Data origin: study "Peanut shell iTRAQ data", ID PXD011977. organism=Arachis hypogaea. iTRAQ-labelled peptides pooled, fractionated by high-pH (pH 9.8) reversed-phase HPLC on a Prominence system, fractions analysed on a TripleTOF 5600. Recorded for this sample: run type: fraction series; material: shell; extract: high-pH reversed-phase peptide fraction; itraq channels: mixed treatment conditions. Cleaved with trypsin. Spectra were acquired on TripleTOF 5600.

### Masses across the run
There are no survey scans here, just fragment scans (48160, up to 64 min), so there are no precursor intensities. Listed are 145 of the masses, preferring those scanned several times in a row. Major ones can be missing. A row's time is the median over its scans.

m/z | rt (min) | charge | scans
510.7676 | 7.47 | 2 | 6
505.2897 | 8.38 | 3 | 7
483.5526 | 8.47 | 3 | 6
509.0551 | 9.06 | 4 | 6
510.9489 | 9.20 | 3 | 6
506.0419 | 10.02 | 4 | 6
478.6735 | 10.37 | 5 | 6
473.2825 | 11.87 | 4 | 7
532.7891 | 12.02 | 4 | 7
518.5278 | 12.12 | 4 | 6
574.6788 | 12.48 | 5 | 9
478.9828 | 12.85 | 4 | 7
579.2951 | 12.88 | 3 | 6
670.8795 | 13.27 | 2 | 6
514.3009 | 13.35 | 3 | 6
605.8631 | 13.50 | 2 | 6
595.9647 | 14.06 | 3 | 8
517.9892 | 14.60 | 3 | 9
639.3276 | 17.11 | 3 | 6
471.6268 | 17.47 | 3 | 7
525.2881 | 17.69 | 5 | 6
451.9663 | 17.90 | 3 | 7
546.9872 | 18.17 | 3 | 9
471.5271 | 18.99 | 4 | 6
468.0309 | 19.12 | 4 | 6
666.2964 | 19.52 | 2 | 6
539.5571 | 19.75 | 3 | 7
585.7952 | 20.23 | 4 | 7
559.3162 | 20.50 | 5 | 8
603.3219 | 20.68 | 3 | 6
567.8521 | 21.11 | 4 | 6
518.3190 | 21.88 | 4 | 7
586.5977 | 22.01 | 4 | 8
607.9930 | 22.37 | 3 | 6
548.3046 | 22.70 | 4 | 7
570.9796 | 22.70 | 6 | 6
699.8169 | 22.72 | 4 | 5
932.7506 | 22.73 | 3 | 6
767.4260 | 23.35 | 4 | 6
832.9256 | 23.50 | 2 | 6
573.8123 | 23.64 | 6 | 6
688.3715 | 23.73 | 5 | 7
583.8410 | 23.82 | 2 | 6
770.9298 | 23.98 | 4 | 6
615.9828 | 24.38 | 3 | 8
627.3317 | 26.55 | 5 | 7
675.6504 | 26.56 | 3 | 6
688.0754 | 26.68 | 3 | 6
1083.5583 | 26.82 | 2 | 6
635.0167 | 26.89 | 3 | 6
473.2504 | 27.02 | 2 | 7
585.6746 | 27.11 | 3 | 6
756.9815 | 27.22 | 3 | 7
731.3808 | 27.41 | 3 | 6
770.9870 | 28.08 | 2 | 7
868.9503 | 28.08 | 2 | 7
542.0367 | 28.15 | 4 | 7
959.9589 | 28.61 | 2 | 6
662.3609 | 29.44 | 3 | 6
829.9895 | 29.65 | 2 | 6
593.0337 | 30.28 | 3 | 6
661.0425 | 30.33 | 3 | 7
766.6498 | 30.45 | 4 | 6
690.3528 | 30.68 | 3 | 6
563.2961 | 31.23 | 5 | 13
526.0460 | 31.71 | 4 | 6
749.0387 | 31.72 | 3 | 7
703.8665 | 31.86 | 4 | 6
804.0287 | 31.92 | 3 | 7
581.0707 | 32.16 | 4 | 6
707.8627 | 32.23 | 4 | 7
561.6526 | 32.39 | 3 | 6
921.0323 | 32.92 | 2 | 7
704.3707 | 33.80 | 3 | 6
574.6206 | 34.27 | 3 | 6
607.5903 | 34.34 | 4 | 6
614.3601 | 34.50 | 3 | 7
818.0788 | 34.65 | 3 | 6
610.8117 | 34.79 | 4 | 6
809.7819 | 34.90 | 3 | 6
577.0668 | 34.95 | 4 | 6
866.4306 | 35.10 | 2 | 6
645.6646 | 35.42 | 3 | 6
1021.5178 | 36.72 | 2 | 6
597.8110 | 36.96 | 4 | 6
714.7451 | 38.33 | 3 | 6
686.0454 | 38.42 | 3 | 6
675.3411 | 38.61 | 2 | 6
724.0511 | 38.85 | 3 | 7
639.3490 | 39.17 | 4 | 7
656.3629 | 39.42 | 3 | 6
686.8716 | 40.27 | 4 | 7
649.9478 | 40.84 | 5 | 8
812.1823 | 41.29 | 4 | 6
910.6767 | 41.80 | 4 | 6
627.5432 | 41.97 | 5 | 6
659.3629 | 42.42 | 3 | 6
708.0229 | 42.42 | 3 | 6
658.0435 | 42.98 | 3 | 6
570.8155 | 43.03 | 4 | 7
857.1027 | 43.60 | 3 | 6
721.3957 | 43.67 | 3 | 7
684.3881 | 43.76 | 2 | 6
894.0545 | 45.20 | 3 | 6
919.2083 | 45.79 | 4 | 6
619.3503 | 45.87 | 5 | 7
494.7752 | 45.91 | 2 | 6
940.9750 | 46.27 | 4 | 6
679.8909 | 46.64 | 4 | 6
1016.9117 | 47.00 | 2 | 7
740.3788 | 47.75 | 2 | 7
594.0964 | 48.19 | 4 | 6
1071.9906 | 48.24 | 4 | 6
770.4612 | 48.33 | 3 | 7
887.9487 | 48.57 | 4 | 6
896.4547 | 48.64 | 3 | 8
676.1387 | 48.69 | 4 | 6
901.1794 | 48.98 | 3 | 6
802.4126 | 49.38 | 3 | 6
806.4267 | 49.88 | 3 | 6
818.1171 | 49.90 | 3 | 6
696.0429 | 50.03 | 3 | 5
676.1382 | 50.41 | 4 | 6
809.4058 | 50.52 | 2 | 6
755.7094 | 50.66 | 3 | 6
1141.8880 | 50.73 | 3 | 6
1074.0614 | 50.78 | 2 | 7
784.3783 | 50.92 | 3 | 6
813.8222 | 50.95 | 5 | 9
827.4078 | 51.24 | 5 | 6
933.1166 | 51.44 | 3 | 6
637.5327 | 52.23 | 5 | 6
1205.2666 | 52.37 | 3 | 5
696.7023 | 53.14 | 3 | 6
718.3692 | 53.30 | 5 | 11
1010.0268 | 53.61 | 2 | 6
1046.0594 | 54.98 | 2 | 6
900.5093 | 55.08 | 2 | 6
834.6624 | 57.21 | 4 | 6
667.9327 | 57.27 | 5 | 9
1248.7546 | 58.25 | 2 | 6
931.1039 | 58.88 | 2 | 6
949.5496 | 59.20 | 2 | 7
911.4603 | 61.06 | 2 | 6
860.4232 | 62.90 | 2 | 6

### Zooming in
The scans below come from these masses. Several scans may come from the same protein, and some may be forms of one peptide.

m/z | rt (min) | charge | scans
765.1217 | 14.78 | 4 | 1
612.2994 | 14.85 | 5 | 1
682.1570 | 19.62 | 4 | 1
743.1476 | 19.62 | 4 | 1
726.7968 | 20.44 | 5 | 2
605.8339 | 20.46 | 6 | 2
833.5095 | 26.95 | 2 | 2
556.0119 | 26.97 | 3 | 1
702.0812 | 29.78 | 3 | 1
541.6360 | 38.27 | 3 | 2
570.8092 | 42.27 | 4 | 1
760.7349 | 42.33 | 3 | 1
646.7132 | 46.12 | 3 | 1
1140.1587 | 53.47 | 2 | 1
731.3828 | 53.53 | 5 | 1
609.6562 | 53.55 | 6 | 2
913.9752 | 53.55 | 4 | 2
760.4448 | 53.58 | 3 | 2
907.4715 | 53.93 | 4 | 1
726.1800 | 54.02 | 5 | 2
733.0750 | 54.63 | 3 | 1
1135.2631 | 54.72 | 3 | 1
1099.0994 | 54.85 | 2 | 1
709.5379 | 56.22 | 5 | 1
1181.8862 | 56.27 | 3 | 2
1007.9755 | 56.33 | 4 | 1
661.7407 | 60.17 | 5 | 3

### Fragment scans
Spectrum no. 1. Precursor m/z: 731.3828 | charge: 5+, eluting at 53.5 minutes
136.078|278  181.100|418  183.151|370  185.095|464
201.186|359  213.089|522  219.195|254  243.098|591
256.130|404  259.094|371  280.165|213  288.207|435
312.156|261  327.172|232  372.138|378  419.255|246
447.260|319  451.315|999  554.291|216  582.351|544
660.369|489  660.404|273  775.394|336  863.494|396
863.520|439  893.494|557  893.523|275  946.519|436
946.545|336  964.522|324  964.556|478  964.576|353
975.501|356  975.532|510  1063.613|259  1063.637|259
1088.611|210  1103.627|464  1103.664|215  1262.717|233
Sequence: [Acetyl]-AAAAARPIVTVQALEGDMATDSAPTVPLPDVMK[iTRAQ8plex]
Estimated confidence: 90%
Could also be: none close
Identified fragments:
136.078|278[?]  181.100|418[?]  183.151|370[?]  185.095|464[b2]
201.186|359[?]  213.089|522[?]  219.195|254[?]  243.098|591[?]
256.130|404[b3]  259.094|371[?]  280.165|213[?]  288.207|435[?]
312.156|261[int(PDV)]  327.172|232[b4]  372.138|378[?]  419.255|246[?]
447.260|319[y5²⁺]  451.315|999[y1]  554.291|216[?]  582.351|544[y2]
660.369|489[?]  660.404|273[?]  775.394|336[?]  863.494|396[?]
863.520|439[b9]  893.494|557[y5]  893.523|275[?]  946.519|436[?]
946.545|336[b10-H2O]  964.522|324[?]  964.556|478[b10]  964.576|353[?]
975.501|356[?]  975.532|510[?]  1063.613|259[?]  1063.637|259[b11]
1088.611|210[?]  1103.627|464[y7]  1103.664|215[?]  1262.717|233[b13]

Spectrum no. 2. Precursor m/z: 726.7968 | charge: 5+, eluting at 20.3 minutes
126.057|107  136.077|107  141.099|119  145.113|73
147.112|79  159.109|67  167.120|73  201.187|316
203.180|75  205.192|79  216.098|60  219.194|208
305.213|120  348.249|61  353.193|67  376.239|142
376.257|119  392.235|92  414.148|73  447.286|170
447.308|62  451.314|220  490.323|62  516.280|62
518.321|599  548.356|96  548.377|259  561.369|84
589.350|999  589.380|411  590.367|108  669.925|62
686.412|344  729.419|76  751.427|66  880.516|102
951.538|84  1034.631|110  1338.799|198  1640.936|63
Sequence: [iTRAQ8plex]-AAAAPPPPPPPASLFSSESSQPSSSK[iTRAQ8plex]PK[iTRAQ8plex]
Estimated confidence: 90%
Could also be: none close
Identified fragments:
126.057|107[?]  136.077|107[?]  141.099|119[?]  145.113|73[?]
147.112|79[?]  159.109|67[?]  167.120|73[?]  201.187|316[?]
203.180|75[?]  205.192|79[?]  216.098|60[int(SQ)]  219.194|208[?]
305.213|120[intact tag]  348.249|61[a1]  353.193|67[?]  376.239|142[?]
376.257|119[b1]  392.235|92[?]  414.148|73[?]  447.286|170[b2]
447.308|62[?]  451.314|220[y1]  490.323|62[a3]  516.280|62[int(PASLF)]
518.321|599[b3]  548.356|96[?]  548.377|259[y2]  561.369|84[?]
589.350|999[b4]  589.380|411[?]  590.367|108[?]  669.925|62[y7²⁺]
686.412|344[b5]  729.419|76[?]  751.427|66[?]  880.516|102[b7]
951.538|84[?]  1034.631|110[?]  1338.799|198[y7]  1640.936|63[y10]

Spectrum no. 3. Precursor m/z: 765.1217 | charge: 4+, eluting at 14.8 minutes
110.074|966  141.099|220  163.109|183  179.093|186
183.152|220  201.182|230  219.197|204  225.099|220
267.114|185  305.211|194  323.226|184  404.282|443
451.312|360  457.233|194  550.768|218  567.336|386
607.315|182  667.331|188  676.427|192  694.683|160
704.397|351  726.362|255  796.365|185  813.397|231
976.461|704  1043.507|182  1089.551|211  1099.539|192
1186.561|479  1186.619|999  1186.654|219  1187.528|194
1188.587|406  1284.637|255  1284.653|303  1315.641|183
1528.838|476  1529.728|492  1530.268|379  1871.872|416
Sequence: [iTRAQ8plex]-VYHSHDGLAPHSHEPIYSPGYFSR
Estimated confidence: 99%
Could also be: none close
Identified fragments:
110.074|966[immonium H]  141.099|220[?]  163.109|183[?]  179.093|186[?]
183.152|220[?]  201.182|230[?]  219.197|204[?]  225.099|220[int(HS)]
267.114|185[?]  305.211|194[intact tag]  323.226|184[?]  404.282|443[b1]
451.312|360[?]  457.233|194[?]  550.768|218[b7²⁺]  567.336|386[b2]
607.315|182[b8²⁺]  667.331|188[?]  676.427|192[?]  694.683|160[b16³⁺]
704.397|351[b3]  726.362|255[y6]  796.365|185[y7-NH3]  813.397|231[y7]
976.461|704[y8]  1043.507|182[b6]  1089.551|211[y9]  1099.539|192[?]
1186.561|479[?]  1186.619|999[?]  1186.654|219[?]  1187.528|194[?]
1188.587|406[?]  1284.637|255[?]  1284.653|303[b9]  1315.641|183[y11]
1528.838|476[?]  1529.728|492[?]  1530.268|379[?]  1871.872|416[b14]

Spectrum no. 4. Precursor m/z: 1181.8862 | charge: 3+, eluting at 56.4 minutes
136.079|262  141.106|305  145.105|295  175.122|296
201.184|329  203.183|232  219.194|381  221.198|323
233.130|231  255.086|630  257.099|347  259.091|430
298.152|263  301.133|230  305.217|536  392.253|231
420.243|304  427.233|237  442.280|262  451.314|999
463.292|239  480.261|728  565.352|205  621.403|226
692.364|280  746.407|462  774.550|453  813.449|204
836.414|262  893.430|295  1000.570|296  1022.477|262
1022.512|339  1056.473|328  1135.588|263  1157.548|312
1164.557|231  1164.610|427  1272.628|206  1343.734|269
Sequence: [iTRAQ8plex]-SAWEDYTTASDADLIAEQHIWAAVDAYAR
Estimated confidence: 90%
Could also be: none close
Identified fragments:
136.079|262[?]  141.106|305[?]  145.105|295[?]  175.122|296[y1]
201.184|329[?]  203.183|232[?]  219.194|381[?]  221.198|323[?]
233.130|231[?]  255.086|630[?]  257.099|347[?]  259.091|430[?]
298.152|263[?]  301.133|230[?]  305.217|536[?]  392.253|231[b1]
420.243|304[?]  427.233|237[?]  442.280|262[?]  451.314|999[?]
463.292|239[?]  480.261|728[y4]  565.352|205[?]  621.403|226[?]
692.364|280[?]  746.407|462[?]  774.550|453[?]  813.449|204[?]
836.414|262[y8]  893.430|295[b5]  1000.570|296[?]  1022.477|262[?]
1022.512|339[y9]  1056.473|328[b6]  1135.588|263[y10]  1157.548|312[b7]
1164.557|231[?]  1164.610|427[?]  1272.628|206[y11]  1343.734|269[?]

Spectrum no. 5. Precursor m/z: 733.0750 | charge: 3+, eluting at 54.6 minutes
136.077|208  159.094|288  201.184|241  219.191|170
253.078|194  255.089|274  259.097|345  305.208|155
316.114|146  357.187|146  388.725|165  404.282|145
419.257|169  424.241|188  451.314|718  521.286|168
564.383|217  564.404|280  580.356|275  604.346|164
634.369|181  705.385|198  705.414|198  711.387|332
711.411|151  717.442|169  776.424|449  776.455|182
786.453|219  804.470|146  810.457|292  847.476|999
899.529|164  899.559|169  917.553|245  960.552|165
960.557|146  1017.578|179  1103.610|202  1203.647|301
Sequence: [iTRAQ8plex]-TDLAAAIGADLAVMEK[iTRAQ8plex]
Estimated confidence: 99%
Could also be: none close
Identified fragments:
136.077|208[?]  159.094|288[?]  201.184|241[?]  219.191|170[?]
253.078|194[?]  255.089|274[?]  259.097|345[?]  305.208|155[?]
316.114|146[?]  357.187|146[?]  388.725|165[?]  404.282|145[?]
419.257|169[?]  424.241|188[?]  451.314|718[y1]  521.286|168[b2]
564.383|217[?]  564.404|280[?]  580.356|275[y2]  604.346|164[?]
634.369|181[b3]  705.385|198[?]  705.414|198[b4]  711.387|332[?]
711.411|151[y3]  717.442|169[?]  776.424|449[?]  776.455|182[b5]
786.453|219[?]  804.470|146[?]  810.457|292[y4]  847.476|999[b6]
899.529|164[?]  899.559|169[?]  917.553|245[?]  960.552|165[?]
960.557|146[b7]  1017.578|179[b8]  1103.610|202[?]  1203.647|301[b10]

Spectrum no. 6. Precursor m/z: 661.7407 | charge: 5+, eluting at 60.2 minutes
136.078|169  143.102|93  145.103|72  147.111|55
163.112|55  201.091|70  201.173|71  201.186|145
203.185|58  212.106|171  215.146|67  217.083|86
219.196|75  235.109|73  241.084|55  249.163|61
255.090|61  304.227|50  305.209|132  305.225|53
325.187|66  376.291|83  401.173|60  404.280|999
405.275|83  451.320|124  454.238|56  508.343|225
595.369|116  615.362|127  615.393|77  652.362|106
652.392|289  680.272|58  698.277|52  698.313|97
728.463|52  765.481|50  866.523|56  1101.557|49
Sequence: [iTRAQ8plex]-VPNLEEDFGQEAAEYLSELTLGSGK[iTRAQ8plex]
Estimated confidence: 90%
Could also be: none close
Identified fragments:
136.078|169[immonium Y]  143.102|93[?]  145.103|72[?]  147.111|55[?]
163.112|55[?]  201.091|70[?]  201.173|71[?]  201.186|145[?]
203.185|58[?]  212.106|171[?]  215.146|67[?]  217.083|86[int(SE)]
219.196|75[?]  235.109|73[?]  241.084|55[?]  249.163|61[?]
255.090|61[?]  304.227|50[?]  305.209|132[?]  305.225|53[?]
325.187|66[int(PNL)]  376.291|83[a1]  401.173|60[?]  404.280|999[b1]
405.275|83[?]  451.320|124[y1]  454.238|56[?]  508.343|225[y2]
595.369|116[y3]  615.362|127[?]  615.393|77[?]  652.362|106[?]
652.392|289[y4]  680.272|58[?]  698.277|52[?]  698.313|97[?]
728.463|52[b4]  765.481|50[y5]  866.523|56[y6]  1101.557|49[b7]

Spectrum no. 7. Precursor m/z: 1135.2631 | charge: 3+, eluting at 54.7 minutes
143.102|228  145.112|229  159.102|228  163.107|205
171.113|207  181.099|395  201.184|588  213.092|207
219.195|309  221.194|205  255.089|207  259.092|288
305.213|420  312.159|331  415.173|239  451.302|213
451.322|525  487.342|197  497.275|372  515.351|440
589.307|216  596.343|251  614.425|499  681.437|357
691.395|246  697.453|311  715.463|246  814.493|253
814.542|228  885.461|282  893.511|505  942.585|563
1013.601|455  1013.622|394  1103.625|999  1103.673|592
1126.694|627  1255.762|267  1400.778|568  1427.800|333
Compared with scan 1, this peptide measures about 249.11 Da lighter. Recurring here: that scan's y1, y5 and y7. Shifted by that mass: that scan's b9 to 614.425 (b3 here), b11 to 814.542 (b5 here), b13 to 1013.622 (b7 here).
Sequence: [iTRAQ8plex]-PIVTVQALEGDMATDSAPTVPLPDVMK[iTRAQ8plex]
Estimated confidence: 99%
Could also be: none close
Identified fragments:
143.102|228[?]  145.112|229[?]  159.102|228[?]  163.107|205[?]
171.113|207[?]  181.099|395[?]  201.184|588[?]  213.092|207[?]
219.195|309[?]  221.194|205[?]  255.089|207[?]  259.092|288[?]
305.213|420[intact tag]  312.159|331[?]  415.173|239[?]  451.302|213[?]
451.322|525[y1]  487.342|197[?]  497.275|372[?]  515.351|440[b2]
589.307|216[?]  596.343|251[?]  614.425|499[b3]  681.437|357[y3]
691.395|246[?]  697.453|311[b4-H2O]  715.463|246[b4]  814.493|253[?]
814.542|228[b5]  885.461|282[?]  893.511|505[y5]  942.585|563[b6]
1013.601|455[?]  1013.622|394[b7]  1103.625|999[y7]  1103.673|592[?]
1126.694|627[b8]  1255.762|267[b9]  1400.778|568[?]  1427.800|333[b11]

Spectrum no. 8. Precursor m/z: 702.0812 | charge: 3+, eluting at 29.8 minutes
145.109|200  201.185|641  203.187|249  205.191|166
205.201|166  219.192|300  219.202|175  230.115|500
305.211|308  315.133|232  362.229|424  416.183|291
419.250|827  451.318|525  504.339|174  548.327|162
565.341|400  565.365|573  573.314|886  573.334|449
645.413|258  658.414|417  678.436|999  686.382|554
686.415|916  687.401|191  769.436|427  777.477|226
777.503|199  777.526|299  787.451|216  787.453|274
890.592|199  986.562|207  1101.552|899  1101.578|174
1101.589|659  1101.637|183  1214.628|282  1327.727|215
Sequence: [iTRAQ8plex]-GGPGITQADLLVINK[iTRAQ8plex]
Estimated confidence: 99%
Could also be: none close
Identified fragments:
145.109|200[?]  201.185|641[?]  203.187|249[?]  205.191|166[?]
205.201|166[?]  219.192|300[?]  219.202|175[?]  230.115|500[?]
305.211|308[intact tag]  315.133|232[?]  362.229|424[b1]  416.183|291[?]
419.250|827[b2]  451.318|525[y1]  504.339|174[?]  548.327|162[y2-NH3]
565.341|400[?]  565.365|573[y2]  573.314|886[?]  573.334|449[b4]
645.413|258[?]  658.414|417[a5]  678.436|999[y3]  686.382|554[?]
686.415|916[b5]  687.401|191[?]  769.436|427[b6-H2O]  777.477|226[?]
777.503|199[y4]  777.526|299[?]  787.451|216[?]  787.453|274[b6]
890.592|199[y5]  986.562|207[b8]  1101.552|899[?]  1101.578|174[?]
1101.589|659[b9]  1101.637|183[?]  1214.628|282[?]  1327.727|215[b11]

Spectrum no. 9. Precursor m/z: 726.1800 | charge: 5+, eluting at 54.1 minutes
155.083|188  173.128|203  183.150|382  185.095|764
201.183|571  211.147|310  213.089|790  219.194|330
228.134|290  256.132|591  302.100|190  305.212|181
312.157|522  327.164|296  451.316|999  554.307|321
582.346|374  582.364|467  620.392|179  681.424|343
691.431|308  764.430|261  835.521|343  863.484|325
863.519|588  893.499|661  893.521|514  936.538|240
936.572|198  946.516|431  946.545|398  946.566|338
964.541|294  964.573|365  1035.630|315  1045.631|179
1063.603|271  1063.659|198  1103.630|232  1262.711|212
Sequence: [Acetyl]-AAAAARPIVTVQALEGDMATDSAATVPLPDVMK[iTRAQ8plex]
Estimated confidence: 90%
Could also be: none close
Identified fragments:
155.083|188[?]  173.128|203[?]  183.150|382[?]  185.095|764[b2]
201.183|571[?]  211.147|310[?]  213.089|790[?]  219.194|330[?]
228.134|290[a3]  256.132|591[b3]  302.100|190[?]  305.212|181[intact tag]
312.157|522[int(PDV)]  327.164|296[b4]  451.316|999[y1]  554.307|321[b6]
582.346|374[?]  582.364|467[y2]  620.392|179[?]  681.424|343[y3]
691.431|308[?]  764.430|261[b8]  835.521|343[?]  863.484|325[?]
863.519|588[b9]  893.499|661[y5]  893.521|514[?]  936.538|240[?]
936.572|198[?]  946.516|431[?]  946.545|398[b10-H2O]  946.566|338[?]
964.541|294[?]  964.573|365[b10]  1035.630|315[a11]  1045.631|179[b11-H2O]
1063.603|271[b11]  1063.659|198[?]  1103.630|232[y7]  1262.711|212[b13]

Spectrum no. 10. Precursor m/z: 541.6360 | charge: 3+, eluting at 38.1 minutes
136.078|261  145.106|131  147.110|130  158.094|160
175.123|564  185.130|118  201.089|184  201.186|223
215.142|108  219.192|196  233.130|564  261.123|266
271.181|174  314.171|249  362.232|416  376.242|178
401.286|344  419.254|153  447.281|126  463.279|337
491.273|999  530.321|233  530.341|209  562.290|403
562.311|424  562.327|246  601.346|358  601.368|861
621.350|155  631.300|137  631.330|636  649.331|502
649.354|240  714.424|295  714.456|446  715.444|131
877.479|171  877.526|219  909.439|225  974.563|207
Sequence: [iTRAQ8plex]-GEASPYLAELLR
Estimated confidence: 99%
Could also be: none close
Identified fragments:
136.078|261[immonium Y]  145.106|131[?]  147.110|130[?]  158.094|160[y1-NH3]
175.123|564[?]  185.130|118[int(LA)]  201.089|184[?]  201.186|223[?]
215.142|108[?]  219.192|196[?]  233.130|564[?]  261.123|266[int(PY)]
271.181|174[y2-NH3]  314.171|249[int(LAE)]  362.232|416[b1]  376.242|178[?]
401.286|344[y3]  419.254|153[?]  447.281|126[?]  463.279|337[a2]
491.273|999[b2]  530.321|233[y4]  530.341|209[?]  562.290|403[?]
562.311|424[b3]  562.327|246[?]  601.346|358[?]  601.368|861[y5]
621.350|155[a4]  631.300|137[?]  631.330|636[b4-H2O]  649.331|502[?]
649.354|240[b4]  714.424|295[?]  714.456|446[y6]  715.444|131[?]
877.479|171[?]  877.526|219[y7]  909.439|225[?]  974.563|207[y8]

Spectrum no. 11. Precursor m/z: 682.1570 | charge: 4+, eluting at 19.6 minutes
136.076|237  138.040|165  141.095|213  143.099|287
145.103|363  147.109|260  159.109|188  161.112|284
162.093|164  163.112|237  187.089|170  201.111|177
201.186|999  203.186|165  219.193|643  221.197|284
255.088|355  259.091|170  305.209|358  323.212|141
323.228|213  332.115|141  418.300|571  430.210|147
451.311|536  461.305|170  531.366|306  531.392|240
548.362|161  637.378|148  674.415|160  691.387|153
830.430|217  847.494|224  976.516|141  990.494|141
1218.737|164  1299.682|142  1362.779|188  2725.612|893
Sequence: [iTRAQ8plex]-IINSDEVQSVVRPTK[iTRAQ8plex]K[iTRAQ8plex]
Estimated confidence: 90%
Could also be: none close
Identified fragments:
136.076|237[?]  138.040|165[?]  141.095|213[?]  143.099|287[?]
145.103|363[?]  147.109|260[?]  159.109|188[?]  161.112|284[?]
162.093|164[?]  163.112|237[?]  187.089|170[?]  201.111|177[?]
201.186|999[?]  203.186|165[?]  219.193|643[?]  221.197|284[?]
255.088|355[?]  259.091|170[?]  305.209|358[?]  323.212|141[?]
323.228|213[?]  332.115|141[?]  418.300|571[b1]  430.210|147[?]
451.311|536[y1]  461.305|170[?]  531.366|306[?]  531.392|240[?]
548.362|161[?]  637.378|148[?]  674.415|160[?]  691.387|153[?]
830.430|217[?]  847.494|224[b5]  976.516|141[b6]  990.494|141[?]
1218.737|164[?]  1299.682|142[?]  1362.779|188[?]  2725.612|893[?]

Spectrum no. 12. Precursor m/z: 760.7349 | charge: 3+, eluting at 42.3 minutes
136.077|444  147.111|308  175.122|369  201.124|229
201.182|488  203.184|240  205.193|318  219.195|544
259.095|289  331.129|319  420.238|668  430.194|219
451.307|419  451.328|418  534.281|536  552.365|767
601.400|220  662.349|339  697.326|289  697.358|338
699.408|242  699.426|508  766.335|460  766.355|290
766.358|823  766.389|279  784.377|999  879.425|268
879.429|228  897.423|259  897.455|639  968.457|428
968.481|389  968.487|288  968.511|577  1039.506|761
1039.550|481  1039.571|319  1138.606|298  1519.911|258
Sequence: [iTRAQ8plex]-DNYSLAAVTNDIFTK[iTRAQ8plex]
Estimated confidence: 99%
Could also be: none close
Identified fragments:
136.077|444[immonium Y]  147.111|308[?]  175.122|369[?]  201.124|229[int(SL)]
201.182|488[?]  203.184|240[?]  205.193|318[?]  219.195|544[?]
259.095|289[?]  331.129|319[?]  420.238|668[b1]  430.194|219[int(VTND)]
451.307|419[?]  451.328|418[?]  534.281|536[b2]  552.365|767[y2]
601.400|220[?]  662.349|339[?]  697.326|289[?]  697.358|338[b3]
699.408|242[?]  699.426|508[y3]  766.335|460[?]  766.355|290[?]
766.358|823[b4-H2O]  766.389|279[?]  784.377|999[b4]  879.425|268[?]
879.429|228[?]  897.423|259[?]  897.455|639[b5]  968.457|428[?]
968.481|389[?]  968.487|288[?]  968.511|577[b6]  1039.506|761[?]
1039.550|481[b7]  1039.571|319[?]  1138.606|298[b8]  1519.911|258[?]

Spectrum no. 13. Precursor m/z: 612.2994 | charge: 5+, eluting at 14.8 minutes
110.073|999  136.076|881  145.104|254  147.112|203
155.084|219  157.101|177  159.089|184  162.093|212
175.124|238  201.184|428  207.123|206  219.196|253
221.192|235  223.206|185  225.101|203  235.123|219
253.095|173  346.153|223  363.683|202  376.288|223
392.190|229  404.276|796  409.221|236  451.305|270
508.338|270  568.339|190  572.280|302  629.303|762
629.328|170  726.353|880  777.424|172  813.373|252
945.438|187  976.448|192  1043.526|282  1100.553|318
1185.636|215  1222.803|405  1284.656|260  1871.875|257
The same neutral mass as scan 3, in a different charge state and at about the same time. The peaks in common include scan 3's b1, b6, b9, b14, y6 and y8.
Sequence: [iTRAQ8plex]-VYHSHDGLAPHSHEPIYSPGYFSR
Estimated confidence: 90%
Could also be: none close
Identified fragments:
110.073|999[immonium H]  136.076|881[immonium Y]  145.104|254[?]  147.112|203[?]
155.084|219[?]  157.101|177[?]  159.089|184[?]  162.093|212[?]
175.124|238[?]  201.184|428[?]  207.123|206[?]  219.196|253[?]
221.192|235[?]  223.206|185[?]  225.101|203[?]  235.123|219[?]
253.095|173[?]  346.153|223[?]  363.683|202[y6²⁺]  376.288|223[a1]
392.190|229[y3-NH3]  404.276|796[b1]  409.221|236[y3]  451.305|270[?]
508.338|270[?]  568.339|190[?]  572.280|302[y4]  629.303|762[y5]
629.328|170[?]  726.353|880[y6]  777.424|172[?]  813.373|252[y7]
945.438|187[?]  976.448|192[y8]  1043.526|282[b6]  1100.553|318[b7]
1185.636|215[?]  1222.803|405[?]  1284.656|260[b9]  1871.875|257[b14]

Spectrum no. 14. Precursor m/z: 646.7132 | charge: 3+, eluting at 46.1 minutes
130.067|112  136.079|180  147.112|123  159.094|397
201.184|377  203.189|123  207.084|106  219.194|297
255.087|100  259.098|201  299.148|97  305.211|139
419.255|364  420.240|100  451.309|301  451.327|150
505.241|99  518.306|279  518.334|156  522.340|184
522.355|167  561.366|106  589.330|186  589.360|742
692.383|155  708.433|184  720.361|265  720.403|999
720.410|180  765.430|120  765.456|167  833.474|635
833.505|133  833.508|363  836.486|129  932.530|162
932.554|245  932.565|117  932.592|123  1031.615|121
Sequence: [iTRAQ8plex]-NVAMLVVAAGWAK[iTRAQ8plex]
Estimated confidence: 99%
Could also be: none close
Identified fragments:
130.067|112[?]  136.079|180[?]  147.112|123[?]  159.094|397[immonium W]
201.184|377[?]  203.189|123[?]  207.084|106[?]  219.194|297[?]
255.087|100[?]  259.098|201[?]  299.148|97[?]  305.211|139[intact tag]
419.255|364[b1]  420.240|100[?]  451.309|301[?]  451.327|150[?]
505.241|99[?]  518.306|279[?]  518.334|156[?]  522.340|184[?]
522.355|167[y2]  561.366|106[a3]  589.330|186[?]  589.360|742[b3]
692.383|155[?]  708.433|184[y3]  720.361|265[?]  720.403|999[b4]
720.410|180[?]  765.430|120[?]  765.456|167[y4]  833.474|635[b5]
833.505|133[?]  833.508|363[?]  836.486|129[y5]  932.530|162[?]
932.554|245[b6]  932.565|117[?]  932.592|123[?]  1031.615|121[b7]

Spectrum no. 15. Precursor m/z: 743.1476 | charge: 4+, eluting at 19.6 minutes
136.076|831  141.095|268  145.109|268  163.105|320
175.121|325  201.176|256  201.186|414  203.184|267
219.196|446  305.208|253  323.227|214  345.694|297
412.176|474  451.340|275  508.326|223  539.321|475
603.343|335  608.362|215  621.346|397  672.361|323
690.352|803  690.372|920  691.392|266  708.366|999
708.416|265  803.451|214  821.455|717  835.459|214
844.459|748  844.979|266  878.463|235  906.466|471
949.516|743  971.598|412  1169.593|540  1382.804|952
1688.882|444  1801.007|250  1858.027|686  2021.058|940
Sequence: [iTRAQ8plex]-GGTTSIQYGISSMPAQDK[iTRAQ8plex]PAPVR
Estimated confidence: 90%
Could also be: none close
Identified fragments:
136.076|831[immonium Y]  141.095|268[?]  145.109|268[?]  163.105|320[?]
175.121|325[y1]  201.176|256[?]  201.186|414[?]  203.184|267[?]
219.196|446[?]  305.208|253[intact tag]  323.227|214[?]  345.694|297[?]
412.176|474[int(PAQD)]  451.340|275[?]  508.326|223[?]  539.321|475[y5]
603.343|335[b4-H2O]  608.362|215[?]  621.346|397[b4]  672.361|323[?]
690.352|803[?]  690.372|920[b5-H2O]  691.392|266[?]  708.366|999[b5]
708.416|265[?]  803.451|214[b6-H2O]  821.455|717[b6]  835.459|214[y13-H2O²⁺]
844.459|748[y13²⁺]  844.979|266[?]  878.463|235[?]  906.466|471[?]
949.516|743[b7]  971.598|412[?]  1169.593|540[b9]  1382.804|952[y10]
1688.882|444[?]  1801.007|250[y14]  1858.027|686[y15]  2021.058|940[y16]

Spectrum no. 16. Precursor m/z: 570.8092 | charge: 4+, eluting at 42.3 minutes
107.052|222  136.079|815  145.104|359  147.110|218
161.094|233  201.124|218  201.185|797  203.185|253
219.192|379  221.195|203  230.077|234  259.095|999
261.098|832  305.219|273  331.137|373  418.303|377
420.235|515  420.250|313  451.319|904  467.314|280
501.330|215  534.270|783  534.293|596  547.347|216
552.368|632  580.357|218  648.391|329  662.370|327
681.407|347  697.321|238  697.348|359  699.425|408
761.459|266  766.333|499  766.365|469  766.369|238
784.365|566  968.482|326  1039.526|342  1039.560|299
The same neutral mass as scan 12, at another charge and at about the same time. The peaks in common include that scan's b1, b2, b3, b4, y2 and y3.
Sequence: [iTRAQ8plex]-DNYSLAAVTNDIFTK[iTRAQ8plex]
Estimated confidence: 99%
Could also be: none close
Identified fragments:
107.052|222[?]  136.079|815[?]  145.104|359[?]  147.110|218[?]
161.094|233[?]  201.124|218[?]  201.185|797[?]  203.185|253[?]
219.192|379[?]  221.195|203[?]  230.077|234[?]  259.095|999[?]
261.098|832[?]  305.219|273[?]  331.137|373[?]  418.303|377[?]
420.235|515[b1]  420.250|313[?]  451.319|904[y1]  467.314|280[?]
501.330|215[?]  534.270|783[b2]  534.293|596[?]  547.347|216[?]
552.368|632[y2]  580.357|218[?]  648.391|329[?]  662.370|327[?]
681.407|347[y3-H2O]  697.321|238[?]  697.348|359[b3]  699.425|408[y3]
761.459|266[?]  766.333|499[?]  766.365|469[?]  766.369|238[b4-H2O]
784.365|566[b4]  968.482|326[b6]  1039.526|342[b7]  1039.560|299[?]

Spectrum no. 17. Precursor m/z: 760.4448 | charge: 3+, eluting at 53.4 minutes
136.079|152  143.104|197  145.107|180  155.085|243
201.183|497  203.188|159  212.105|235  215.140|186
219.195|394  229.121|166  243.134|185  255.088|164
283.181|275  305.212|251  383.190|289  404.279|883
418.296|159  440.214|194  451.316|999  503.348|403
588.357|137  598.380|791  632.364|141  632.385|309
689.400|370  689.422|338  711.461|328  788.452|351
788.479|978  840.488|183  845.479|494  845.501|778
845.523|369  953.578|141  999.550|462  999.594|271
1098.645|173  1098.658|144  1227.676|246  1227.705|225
Sequence: [iTRAQ8plex]-VVEGVGPGVEVIELFK[iTRAQ8plex]
Estimated confidence: 99%
Could also be: none close
Identified fragments:
136.079|152[?]  143.104|197[?]  145.107|180[?]  155.085|243[?]
201.183|497[?]  203.188|159[?]  212.105|235[?]  215.140|186[int(IE-CO)]
219.195|394[?]  229.121|166[?]  243.134|185[int(IE)]  255.088|164[?]
283.181|275[?]  305.212|251[intact tag]  383.190|289[int(PGVE)]  404.279|883[b1]
418.296|159[?]  440.214|194[?]  451.316|999[y1]  503.348|403[b2]
588.357|137[?]  598.380|791[y2]  632.364|141[?]  632.385|309[b3]
689.400|370[?]  689.422|338[b4]  711.461|328[y3]  788.452|351[?]
788.479|978[b5]  840.488|183[?]  845.479|494[?]  845.501|778[b6]
845.523|369[?]  953.578|141[?]  999.550|462[?]  999.594|271[b8]
1098.645|173[b9]  1098.658|144[?]  1227.676|246[b10]  1227.705|225[?]

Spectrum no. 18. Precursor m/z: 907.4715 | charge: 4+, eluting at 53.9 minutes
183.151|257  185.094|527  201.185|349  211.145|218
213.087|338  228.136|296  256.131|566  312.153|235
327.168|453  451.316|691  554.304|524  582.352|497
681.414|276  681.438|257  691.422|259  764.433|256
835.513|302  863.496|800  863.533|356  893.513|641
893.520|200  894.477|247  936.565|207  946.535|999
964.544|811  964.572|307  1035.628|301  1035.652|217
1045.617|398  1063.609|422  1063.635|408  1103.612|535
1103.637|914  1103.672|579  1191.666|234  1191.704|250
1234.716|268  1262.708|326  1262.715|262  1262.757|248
Same neutral mass as scan 9, in a different charge state and at about the same time. The peaks in common include scan 9's b6, b8, b13, y1, y2, y3, y5 and y7.
Sequence: [Acetyl]-AAAAARPIVTVQALEGDMATDSAATVPLPDVMK[iTRAQ8plex]
Estimated confidence: 90%
Could also be: none close
Identified fragments:
183.151|257[?]  185.094|527[b2]  201.185|349[?]  211.145|218[int(PI)]
213.087|338[int(PD)]  228.136|296[a3]  256.131|566[b3]  312.153|235[int(PDV)]
327.168|453[b4]  451.316|691[y1]  554.304|524[b6]  582.352|497[y2]
681.414|276[?]  681.438|257[y3]  691.422|259[?]  764.433|256[b8]
835.513|302[a9]  863.496|800[b9]  863.533|356[?]  893.513|641[y5]
893.520|200[?]  894.477|247[?]  936.565|207[a10]  946.535|999[b10-H2O]
964.544|811[b10]  964.572|307[?]  1035.628|301[a11]  1035.652|217[?]
1045.617|398[b11-H2O]  1063.609|422[?]  1063.635|408[b11]  1103.612|535[?]
1103.637|914[y7]  1103.672|579[?]  1191.666|234[b12]  1191.704|250[?]
1234.716|268[a13]  1262.708|326[?]  1262.715|262[b13]  1262.757|248[?]

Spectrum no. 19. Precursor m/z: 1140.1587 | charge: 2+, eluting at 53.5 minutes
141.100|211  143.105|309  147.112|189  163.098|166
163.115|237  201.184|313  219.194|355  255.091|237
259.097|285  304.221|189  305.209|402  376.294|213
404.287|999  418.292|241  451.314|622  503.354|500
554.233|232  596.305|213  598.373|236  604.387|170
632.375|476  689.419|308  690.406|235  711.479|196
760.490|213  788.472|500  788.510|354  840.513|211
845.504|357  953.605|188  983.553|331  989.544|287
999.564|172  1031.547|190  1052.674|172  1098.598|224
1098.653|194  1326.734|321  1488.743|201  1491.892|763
Same neutral mass as scan 17, in a different charge state and at about the same time. The peaks in common include scan 17's b1, b2, b4, b5, b6, b9 and y1.
Sequence: [iTRAQ8plex]-VVEGVGPGVEVIELFK[iTRAQ8plex]
Estimated confidence: 99%
Could also be: none close
Identified fragments:
141.100|211[?]  143.105|309[?]  147.112|189[?]  163.098|166[?]
163.115|237[?]  201.184|313[?]  219.194|355[?]  255.091|237[?]
259.097|285[?]  304.221|189[?]  305.209|402[?]  376.294|213[a1]
404.287|999[b1]  418.292|241[?]  451.314|622[y1]  503.354|500[b2]
554.233|232[?]  596.305|213[?]  598.373|236[?]  604.387|170[a3]
632.375|476[y8-NH3²⁺]  689.419|308[b4]  690.406|235[?]  711.479|196[y3]
760.490|213[a5]  788.472|500[b5]  788.510|354[?]  840.513|211[y4]
845.504|357[b6]  953.605|188[y5]  983.553|331[?]  989.544|287[?]
999.564|172[b8]  1031.547|190[?]  1052.674|172[y6]  1098.598|224[?]
1098.653|194[b9]  1326.734|321[b11]  1488.743|201[?]  1491.892|763[y11]

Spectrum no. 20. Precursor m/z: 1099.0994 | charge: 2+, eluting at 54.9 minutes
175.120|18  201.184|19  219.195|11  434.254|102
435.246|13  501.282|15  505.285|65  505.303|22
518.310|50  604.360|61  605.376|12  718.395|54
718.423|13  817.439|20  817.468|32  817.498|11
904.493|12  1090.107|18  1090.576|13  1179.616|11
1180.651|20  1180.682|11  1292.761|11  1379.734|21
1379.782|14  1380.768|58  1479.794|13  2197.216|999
Sequence: [iTRAQ8plex]-EAVNVSLGNLLTYPFVR as its M+1 isotope
Estimated confidence: 90%
Could also be: none close
Identified fragments:
175.120|18[y1]  201.184|19[?]  219.195|11[?]  434.254|102[b1]
435.246|13[?]  501.282|15[y4-NH3]  505.285|65[b2]  505.303|22[?]
518.310|50[y4]  604.360|61[b3]  605.376|12[?]  718.395|54[b4]
718.423|13[?]  817.439|20[?]  817.468|32[b5]  817.498|11[?]
904.493|12[b6]  1090.107|18[precursor-NH3²⁺]  1090.576|13[?]  1179.616|11[?]
1180.651|20[?]  1180.682|11[?]  1292.761|11[y11]  1379.734|21[?]
1379.782|14[y12]  1380.768|58[?]  1479.794|13[?]  2197.216|999[?]

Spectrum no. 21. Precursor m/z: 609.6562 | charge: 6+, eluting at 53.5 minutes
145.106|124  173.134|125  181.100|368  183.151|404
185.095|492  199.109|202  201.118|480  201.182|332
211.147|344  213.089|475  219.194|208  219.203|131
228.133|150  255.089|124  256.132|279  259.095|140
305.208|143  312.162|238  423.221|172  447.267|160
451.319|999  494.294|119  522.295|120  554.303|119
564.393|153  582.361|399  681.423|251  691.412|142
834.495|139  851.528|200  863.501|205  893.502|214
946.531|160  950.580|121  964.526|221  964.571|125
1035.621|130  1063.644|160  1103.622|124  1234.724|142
The same neutral mass as scan 1, in a different charge state and at about the same time. Shared peaks include that scan's b3, b9, b10, b11, y1, y2, y5 and y7.
Sequence: [Acetyl]-AAAAARPIVTVQALEGDMATDSAPTVPLPDVMK[iTRAQ8plex]
Estimated confidence: 90%
Could also be: none close
Identified fragments:
145.106|124[?]  173.134|125[?]  181.100|368[?]  183.151|404[?]
185.095|492[b2]  199.109|202[?]  201.118|480[?]  201.182|332[?]
211.147|344[?]  213.089|475[?]  219.194|208[?]  219.203|131[?]
228.133|150[a3]  255.089|124[?]  256.132|279[b3]  259.095|140[?]
305.208|143[?]  312.162|238[?]  423.221|172[int(PLPD)]  447.267|160[?]
451.319|999[y1]  494.294|119[?]  522.295|120[int(PLPDV)]  554.303|119[b6]
564.393|153[?]  582.361|399[y2]  681.423|251[y3]  691.412|142[?]
834.495|139[?]  851.528|200[?]  863.501|205[b9]  893.502|214[y5]
946.531|160[b10-H2O]  950.580|121[?]  964.526|221[?]  964.571|125[b10]
1035.621|130[?]  1063.644|160[b11]  1103.622|124[y7]  1234.724|142[?]

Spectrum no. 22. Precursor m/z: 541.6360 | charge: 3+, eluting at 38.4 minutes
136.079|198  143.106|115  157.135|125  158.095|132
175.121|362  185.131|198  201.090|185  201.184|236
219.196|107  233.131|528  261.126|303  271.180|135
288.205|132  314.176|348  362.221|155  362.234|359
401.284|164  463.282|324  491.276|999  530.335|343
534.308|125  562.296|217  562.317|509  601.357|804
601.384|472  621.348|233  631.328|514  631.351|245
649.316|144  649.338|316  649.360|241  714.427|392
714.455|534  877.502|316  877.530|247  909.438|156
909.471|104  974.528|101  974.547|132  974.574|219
Same precursor as scan 10 and at about the same time. Recurring here: scan 10's b1, b2, b3, b4, y3, y5, y6 and y8.
Sequence: [iTRAQ8plex]-GEASPYLAELLR
Estimated confidence: 99%
Could also be: none close
Identified fragments:
136.079|198[immonium Y]  143.106|115[?]  157.135|125[int(LA-CO)]  158.095|132[y1-NH3]
175.121|362[y1]  185.131|198[int(LA)]  201.090|185[int(EA)]  201.184|236[?]
219.196|107[?]  233.131|528[int(PY-CO)]  261.126|303[int(PY)]  271.180|135[y2-NH3]
288.205|132[y2]  314.176|348[?]  362.221|155[?]  362.234|359[b1]
401.284|164[y3]  463.282|324[a2]  491.276|999[b2]  530.335|343[y4]
534.308|125[?]  562.296|217[?]  562.317|509[b3]  601.357|804[y5]
601.384|472[?]  621.348|233[?]  631.328|514[b4-H2O]  631.351|245[y11²⁺]
649.316|144[?]  649.338|316[b4]  649.360|241[?]  714.427|392[?]
714.455|534[y6]  877.502|316[y7]  877.530|247[?]  909.438|156[?]
909.471|104[b6]  974.528|101[?]  974.547|132[?]  974.574|219[y8]

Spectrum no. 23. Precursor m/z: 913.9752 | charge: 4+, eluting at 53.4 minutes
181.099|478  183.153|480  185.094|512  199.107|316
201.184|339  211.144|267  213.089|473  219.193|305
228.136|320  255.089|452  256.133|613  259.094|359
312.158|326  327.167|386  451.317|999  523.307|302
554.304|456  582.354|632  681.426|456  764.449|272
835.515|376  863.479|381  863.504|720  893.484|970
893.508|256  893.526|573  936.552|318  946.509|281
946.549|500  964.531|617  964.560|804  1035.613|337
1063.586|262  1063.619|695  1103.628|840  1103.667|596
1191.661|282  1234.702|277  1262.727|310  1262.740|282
The same neutral mass as scan 1, at another charge and at about the same time. The peaks in common include that scan's b9, b10, b11, b13, y1, y2, y5 and y7.
Sequence: [Acetyl]-AAAAARPIVTVQALEGDMATDSAPTVPLPDVMK[iTRAQ8plex]
Estimated confidence: 90%
Could also be: none close
Identified fragments:
181.099|478[int(PT-H2O)]  183.153|480[?]  185.094|512[b2]  199.107|316[int(PT)]
201.184|339[?]  211.144|267[int(PI)]  213.089|473[int(PD)]  219.193|305[?]
228.136|320[a3]  255.089|452[?]  256.133|613[b3]  259.094|359[?]
312.158|326[int(PDV)]  327.167|386[b4]  451.317|999[y1]  523.307|302[b11-H2O²⁺]
554.304|456[b6]  582.354|632[y2]  681.426|456[y3]  764.449|272[b8]
835.515|376[a9]  863.479|381[?]  863.504|720[b9]  893.484|970[?]
893.508|256[y5]  893.526|573[?]  936.552|318[?]  946.509|281[?]
946.549|500[b10-H2O]  964.531|617[?]  964.560|804[b10]  1035.613|337[?]
1063.586|262[?]  1063.619|695[b11]  1103.628|840[y7]  1103.667|596[?]
1191.661|282[?]  1234.702|277[?]  1262.727|310[b13]  1262.740|282[?]

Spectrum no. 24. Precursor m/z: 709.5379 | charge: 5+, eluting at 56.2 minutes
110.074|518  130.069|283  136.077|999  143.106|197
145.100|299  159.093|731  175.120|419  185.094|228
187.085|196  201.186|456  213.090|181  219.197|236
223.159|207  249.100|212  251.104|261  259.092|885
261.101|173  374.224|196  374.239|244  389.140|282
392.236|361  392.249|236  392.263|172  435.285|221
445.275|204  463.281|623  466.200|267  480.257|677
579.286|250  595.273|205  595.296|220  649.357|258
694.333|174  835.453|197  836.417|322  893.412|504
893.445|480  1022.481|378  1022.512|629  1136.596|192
The same neutral mass as scan 4, at another charge and at about the same time. Recurring here: scan 4's b1, b5, y1, y4, y8 and y9.
Sequence: [iTRAQ8plex]-SAWEDYTTASDADLIAEQHIWAAVDAYAR
Estimated confidence: 90%
Could also be: none close
Identified fragments:
110.074|518[immonium H]  130.069|283[?]  136.077|999[immonium Y]  143.106|197[?]
145.100|299[?]  159.093|731[immonium W]  175.120|419[y1]  185.094|228[?]
187.085|196[?]  201.186|456[?]  213.090|181[?]  219.197|236[?]
223.159|207[?]  249.100|212[?]  251.104|261[?]  259.092|885[?]
261.101|173[?]  374.224|196[?]  374.239|244[?]  389.140|282[?]
392.236|361[?]  392.249|236[b1]  392.263|172[?]  435.285|221[a2]
445.275|204[b2-H2O]  463.281|623[b2]  466.200|267[?]  480.257|677[y4]
579.286|250[?]  595.273|205[y5]  595.296|220[?]  649.357|258[b3]
694.333|174[?]  835.453|197[?]  836.417|322[y8]  893.412|504[?]
893.445|480[b5]  1022.481|378[?]  1022.512|629[y9]  1136.596|192[?]

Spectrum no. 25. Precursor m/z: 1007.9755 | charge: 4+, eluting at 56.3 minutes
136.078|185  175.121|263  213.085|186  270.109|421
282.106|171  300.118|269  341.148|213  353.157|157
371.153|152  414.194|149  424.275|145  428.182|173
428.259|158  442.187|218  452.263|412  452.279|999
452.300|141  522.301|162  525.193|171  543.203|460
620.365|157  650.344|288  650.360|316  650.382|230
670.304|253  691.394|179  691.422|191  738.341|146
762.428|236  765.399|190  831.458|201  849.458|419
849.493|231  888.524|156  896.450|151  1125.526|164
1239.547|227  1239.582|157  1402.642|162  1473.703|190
Sequence: [iTRAQ8plex]-FPAAASPGDASDVPDSAALDPSIVAYDDLMDQYLAR
Estimated confidence: 90%
Could also be: none close
Identified fragments:
136.078|185[immonium Y]  175.121|263[y1]  213.085|186[?]  270.109|421[int(PGD)]
282.106|171[?]  300.118|269[?]  341.148|213[int(PGDA)]  353.157|157[?]
371.153|152[?]  414.194|149[?]  424.275|145[?]  428.182|173[int(PGDAS)]
428.259|158[?]  442.187|218[?]  452.263|412[?]  452.279|999[b1]
452.300|141[?]  522.301|162[y4]  525.193|171[?]  543.203|460[?]
620.365|157[b3]  650.344|288[?]  650.360|316[y5]  650.382|230[?]
670.304|253[?]  691.394|179[?]  691.422|191[b4]  738.341|146[?]
762.428|236[?]  765.399|190[y6]  831.458|201[b6-H2O]  849.458|419[?]
849.493|231[b6]  888.524|156[?]  896.450|151[y7]  1125.526|164[?]
1239.547|227[?]  1239.582|157[y10]  1402.642|162[y11]  1473.703|190[y12]

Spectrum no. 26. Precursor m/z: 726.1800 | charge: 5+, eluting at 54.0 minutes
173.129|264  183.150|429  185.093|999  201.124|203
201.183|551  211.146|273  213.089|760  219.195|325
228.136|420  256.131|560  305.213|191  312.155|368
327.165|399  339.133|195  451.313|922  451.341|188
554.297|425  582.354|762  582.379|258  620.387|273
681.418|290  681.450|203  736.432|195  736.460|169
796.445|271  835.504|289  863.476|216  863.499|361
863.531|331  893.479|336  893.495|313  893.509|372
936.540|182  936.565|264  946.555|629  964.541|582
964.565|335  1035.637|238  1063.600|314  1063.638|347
The same precursor as scan 9 and at about the same time. Recurring here: scan 9's b4, b6, b9, b10, y1, y2, y3 and y5.
Sequence: [Acetyl]-AAAAARPIVTVQALEGDMATDSAATVPLPDVMK[iTRAQ8plex]
Estimated confidence: 90%
Could also be: none close
Identified fragments:
173.129|264[int(VT-CO)]  183.150|429[?]  185.093|999[b2]  201.124|203[int(VT)]
201.183|551[?]  211.146|273[?]  213.089|760[?]  219.195|325[?]
228.136|420[a3]  256.131|560[b3]  305.213|191[intact tag]  312.155|368[int(PDV)]
327.165|399[b4]  339.133|195[?]  451.313|922[y1]  451.341|188[?]
554.297|425[b6]  582.354|762[y2]  582.379|258[?]  620.387|273[?]
681.418|290[y3]  681.450|203[?]  736.432|195[?]  736.460|169[?]
796.445|271[y4]  835.504|289[?]  863.476|216[?]  863.499|361[b9]
863.531|331[?]  893.479|336[?]  893.495|313[?]  893.509|372[y5]
936.540|182[?]  936.565|264[?]  946.555|629[b10-H2O]  964.541|582[?]
964.565|335[b10]  1035.637|238[?]  1063.600|314[?]  1063.638|347[b11]

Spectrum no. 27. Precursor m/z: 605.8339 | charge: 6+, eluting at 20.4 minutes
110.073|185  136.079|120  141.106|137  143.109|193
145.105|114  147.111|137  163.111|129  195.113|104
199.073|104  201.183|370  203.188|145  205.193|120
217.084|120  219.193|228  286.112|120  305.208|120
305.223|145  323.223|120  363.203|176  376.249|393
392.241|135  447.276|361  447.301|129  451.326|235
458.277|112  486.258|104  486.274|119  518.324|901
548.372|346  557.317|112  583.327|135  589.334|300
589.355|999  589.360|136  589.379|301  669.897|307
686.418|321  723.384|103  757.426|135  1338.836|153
The same neutral mass as scan 2, at another charge and at about the same time. The peaks in common include that scan's b1, b3, b4, b5 and y2.
Sequence: [iTRAQ8plex]-AAAAPPPPPPPASLFSSESSQPSSSK[iTRAQ8plex]PK[iTRAQ8plex]
Estimated confidence: 90%
Could also be: none close
Identified fragments:
110.073|185[?]  136.079|120[?]  141.106|137[?]  143.109|193[?]
145.105|114[?]  147.111|137[?]  163.111|129[?]  195.113|104[?]
199.073|104[?]  201.183|370[?]  203.188|145[?]  205.193|120[?]
217.084|120[?]  219.193|228[?]  286.112|120[?]  305.208|120[?]
305.223|145[?]  323.223|120[?]  363.203|176[int(APPP)]  376.249|393[b1]
392.241|135[?]  447.276|361[?]  447.301|129[?]  451.326|235[y1]
458.277|112[?]  486.258|104[?]  486.274|119[int(PPPPP)]  518.324|901[b3]
548.372|346[y2]  557.317|112[?]  583.327|135[int(PPPPPP)]  589.334|300[?]
589.355|999[?]  589.360|136[b4]  589.379|301[?]  669.897|307[?]
686.418|321[b5]  723.384|103[?]  757.426|135[?]  1338.836|153[y7]

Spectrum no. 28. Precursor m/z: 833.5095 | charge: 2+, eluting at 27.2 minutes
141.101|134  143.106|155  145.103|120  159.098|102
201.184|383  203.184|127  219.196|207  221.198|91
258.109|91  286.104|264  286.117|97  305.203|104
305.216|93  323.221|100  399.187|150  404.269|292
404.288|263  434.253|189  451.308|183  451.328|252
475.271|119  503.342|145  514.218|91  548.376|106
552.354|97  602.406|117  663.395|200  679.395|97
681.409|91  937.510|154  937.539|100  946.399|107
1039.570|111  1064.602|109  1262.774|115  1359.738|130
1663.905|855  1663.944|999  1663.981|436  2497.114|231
Sequence: [iTRAQ8plex]-VVVTEVLGGGK[iTRAQ8plex]
Estimated confidence: 90%
Could also be: none close
Identified fragments:
141.101|134[?]  143.106|155[?]  145.103|120[?]  159.098|102[?]
201.184|383[?]  203.184|127[?]  219.196|207[?]  221.198|91[?]
258.109|91[?]  286.104|264[?]  286.117|97[?]  305.203|104[?]
305.216|93[?]  323.221|100[?]  399.187|150[?]  404.269|292[?]
404.288|263[b1]  434.253|189[?]  451.308|183[?]  451.328|252[?]
475.271|119[?]  503.342|145[b2]  514.218|91[?]  548.376|106[?]
552.354|97[?]  602.406|117[b3]  663.395|200[?]  679.395|97[?]
681.409|91[?]  937.510|154[?]  937.539|100[?]  946.399|107[?]
1039.570|111[?]  1064.602|109[?]  1262.774|115[y10]  1359.738|130[?]
1663.905|855[?]  1663.944|999[?]  1663.981|436[?]  2497.114|231[?]

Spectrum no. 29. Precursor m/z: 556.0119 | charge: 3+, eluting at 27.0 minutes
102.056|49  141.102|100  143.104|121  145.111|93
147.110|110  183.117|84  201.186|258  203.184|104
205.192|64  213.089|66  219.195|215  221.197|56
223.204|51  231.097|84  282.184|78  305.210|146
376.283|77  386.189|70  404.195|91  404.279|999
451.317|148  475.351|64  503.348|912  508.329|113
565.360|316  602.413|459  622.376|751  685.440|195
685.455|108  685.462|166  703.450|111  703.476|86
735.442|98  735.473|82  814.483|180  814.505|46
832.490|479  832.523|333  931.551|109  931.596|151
Same neutral mass as scan 28, at another charge and at about the same time. The peaks in common include that scan's b1, b2 and b3.
Sequence: [iTRAQ8plex]-VVVTEVLGGGK[iTRAQ8plex]
Estimated confidence: 99%
Could also be: none close
Identified fragments:
102.056|49[immonium E]  141.102|100[?]  143.104|121[?]  145.111|93[?]
147.110|110[?]  183.117|84[?]  201.186|258[?]  203.184|104[?]
205.192|64[?]  213.089|66[int(TE-H2O)]  219.195|215[?]  221.197|56[?]
223.204|51[?]  231.097|84[int(TE)]  282.184|78[?]  305.210|146[intact tag]
376.283|77[a1]  386.189|70[?]  404.195|91[?]  404.279|999[b1]
451.317|148[y1]  475.351|64[a2]  503.348|912[b2]  508.329|113[?]
565.360|316[y3]  602.413|459[b3]  622.376|751[y4]  685.440|195[?]
685.455|108[b4-H2O]  685.462|166[?]  703.450|111[?]  703.476|86[b4]
735.442|98[?]  735.473|82[y5]  814.483|180[?]  814.505|46[b5-H2O]
832.490|479[?]  832.523|333[b5]  931.551|109[?]  931.596|151[?]

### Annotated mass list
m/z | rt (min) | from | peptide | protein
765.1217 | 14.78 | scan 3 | [iTRAQ8plex]-VYHSHDGLAPHSHEPIYSPGYFSR | Urease accessory protein G (A0A444ZT13)
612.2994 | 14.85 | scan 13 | [iTRAQ8plex]-VYHSHDGLAPHSHEPIYSPGYFSR | Urease accessory protein G (A0A444ZT13)
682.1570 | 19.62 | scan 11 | [iTRAQ8plex]-IINSDEVQSVVRPTK[iTRAQ8plex]K[iTRAQ8plex] | Large ribosomal subunit protein uL4 C-terminal domain-containing protein (A0A445CJ19)
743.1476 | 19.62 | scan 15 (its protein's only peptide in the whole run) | [iTRAQ8plex]-GGTTSIQYGISSMPAQDK[iTRAQ8plex]PAPVR | Nucleoporin autopeptidase (A0A444Z1T3) (rests on one peptide)
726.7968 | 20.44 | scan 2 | [iTRAQ8plex]-AAAAPPPPPPPASLFSSESSQPSSSK[iTRAQ8plex]PK[iTRAQ8plex] | Adenylyl cyclase-associated protein (A0A445CE54)
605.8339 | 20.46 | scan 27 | [iTRAQ8plex]-AAAAPPPPPPPASLFSSESSQPSSSK[iTRAQ8plex]PK[iTRAQ8plex] | Adenylyl cyclase-associated protein (A0A445CE54)
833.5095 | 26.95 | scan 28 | [iTRAQ8plex]-VVVTEVLGGGK[iTRAQ8plex] | Ribonuclease (A0A444ZY78)
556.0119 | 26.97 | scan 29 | [iTRAQ8plex]-VVVTEVLGGGK[iTRAQ8plex] | Ribonuclease (A0A444ZY78)
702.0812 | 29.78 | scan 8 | [iTRAQ8plex]-GGPGITQADLLVINK[iTRAQ8plex] | Urease accessory protein G (A0A444ZT13)
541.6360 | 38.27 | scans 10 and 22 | [iTRAQ8plex]-GEASPYLAELLR | Ribonuclease (A0A444ZY78)
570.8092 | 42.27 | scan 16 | [iTRAQ8plex]-DNYSLAAVTNDIFTK[iTRAQ8plex] | Urease accessory protein G (A0A444ZT13)
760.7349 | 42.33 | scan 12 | [iTRAQ8plex]-DNYSLAAVTNDIFTK[iTRAQ8plex] | Urease accessory protein G (A0A444ZT13)
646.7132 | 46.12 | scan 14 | [iTRAQ8plex]-NVAMLVVAAGWAK[iTRAQ8plex] | Ribonuclease (A0A444ZY78)
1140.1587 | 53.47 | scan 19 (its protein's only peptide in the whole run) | [iTRAQ8plex]-VVEGVGPGVEVIELFK[iTRAQ8plex] | RRM domain-containing protein (A0A445EHN5) (rests on one peptide)
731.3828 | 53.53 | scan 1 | [Acetyl]-AAAAARPIVTVQALEGDMATDSAPTVPLPDVMK[iTRAQ8plex] | Large ribosomal subunit protein uL4 C-terminal domain-containing protein (A0A445CJ19)
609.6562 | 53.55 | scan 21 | [Acetyl]-AAAAARPIVTVQALEGDMATDSAPTVPLPDVMK[iTRAQ8plex] | Large ribosomal subunit protein uL4 C-terminal domain-containing protein (A0A445CJ19)
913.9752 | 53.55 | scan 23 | [Acetyl]-AAAAARPIVTVQALEGDMATDSAPTVPLPDVMK[iTRAQ8plex] | Large ribosomal subunit protein uL4 C-terminal domain-containing protein (A0A445CJ19)
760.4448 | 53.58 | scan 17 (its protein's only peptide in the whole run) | [iTRAQ8plex]-VVEGVGPGVEVIELFK[iTRAQ8plex] | RRM domain-containing protein (A0A445EHN5) (rests on one peptide)
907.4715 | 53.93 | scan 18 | [Acetyl]-AAAAARPIVTVQALEGDMATDSAATVPLPDVMK[iTRAQ8plex] | a variant or close relative of Large ribosomal subunit protein uL4 C-terminal domain-containing protein (A0A445CJ19)
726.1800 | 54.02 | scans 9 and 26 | [Acetyl]-AAAAARPIVTVQALEGDMATDSAATVPLPDVMK[iTRAQ8plex] | a variant or close relative of Large ribosomal subunit protein uL4 C-terminal domain-containing protein (A0A445CJ19)
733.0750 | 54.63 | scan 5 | [iTRAQ8plex]-TDLAAAIGADLAVMEK[iTRAQ8plex] | Urease accessory protein G (A0A444ZT13)
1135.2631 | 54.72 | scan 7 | [iTRAQ8plex]-PIVTVQALEGDMATDSAPTVPLPDVMK[iTRAQ8plex] | Large ribosomal subunit protein uL4 C-terminal domain-containing protein (A0A445CJ19)
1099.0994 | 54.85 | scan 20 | [iTRAQ8plex]-EAVNVSLGNLLTYPFVR as its M+1 isotope | Carbonic anhydrase (A0A444ZV68)
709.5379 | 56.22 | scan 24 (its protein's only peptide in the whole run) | [iTRAQ8plex]-SAWEDYTTASDADLIAEQHIWAAVDAYAR | PRISE-like Rossmann-fold domain-containing protein (A0A445D0U4) (rests on one peptide)
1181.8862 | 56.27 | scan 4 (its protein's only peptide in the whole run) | [iTRAQ8plex]-SAWEDYTTASDADLIAEQHIWAAVDAYAR | PRISE-like Rossmann-fold domain-containing protein (A0A445D0U4) (rests on one peptide)
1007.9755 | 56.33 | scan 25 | [iTRAQ8plex]-FPAAASPGDASDVPDSAALDPSIVAYDDLMDQYLAR | Adenylyl cyclase-associated protein (A0A445CE54)
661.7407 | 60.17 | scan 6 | [iTRAQ8plex]-VPNLEEDFGQEAAEYLSELTLGSGK[iTRAQ8plex] | Ribonuclease (A0A444ZY78)

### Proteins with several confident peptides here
- Scans 1, 7, 9, 11, 18, 21, 23 and 26: 4 peptides of Large ribosomal subunit protein uL4 C-terminal domain-containing protein (Ahy_A06g025937, A0A445CJ19) or of its close relatives.
- Scans 2, 25 and 27: 2 peptides of Adenylyl cyclase-associated protein (Ahy_A07g035569, A0A445CE54). These scans cover residues 23-58 and 226-253 of its 470 residues.
- Scans 3, 5, 8, 12, 13 and 16: 4 peptides of Urease accessory protein G (Ahy_B03g062090, A0A444ZT13). These scans cover residues 39-62, 102-116 and 206-236 of its 278 residues.
- Scans 6, 10, 14, 22, 28 and 29: 4 peptides of Ribonuclease (Ahy_B03g063846, A0A444ZY78). These scans cover residues 101-113, 122-133, 731-741 and 853-877 of its 983 residues.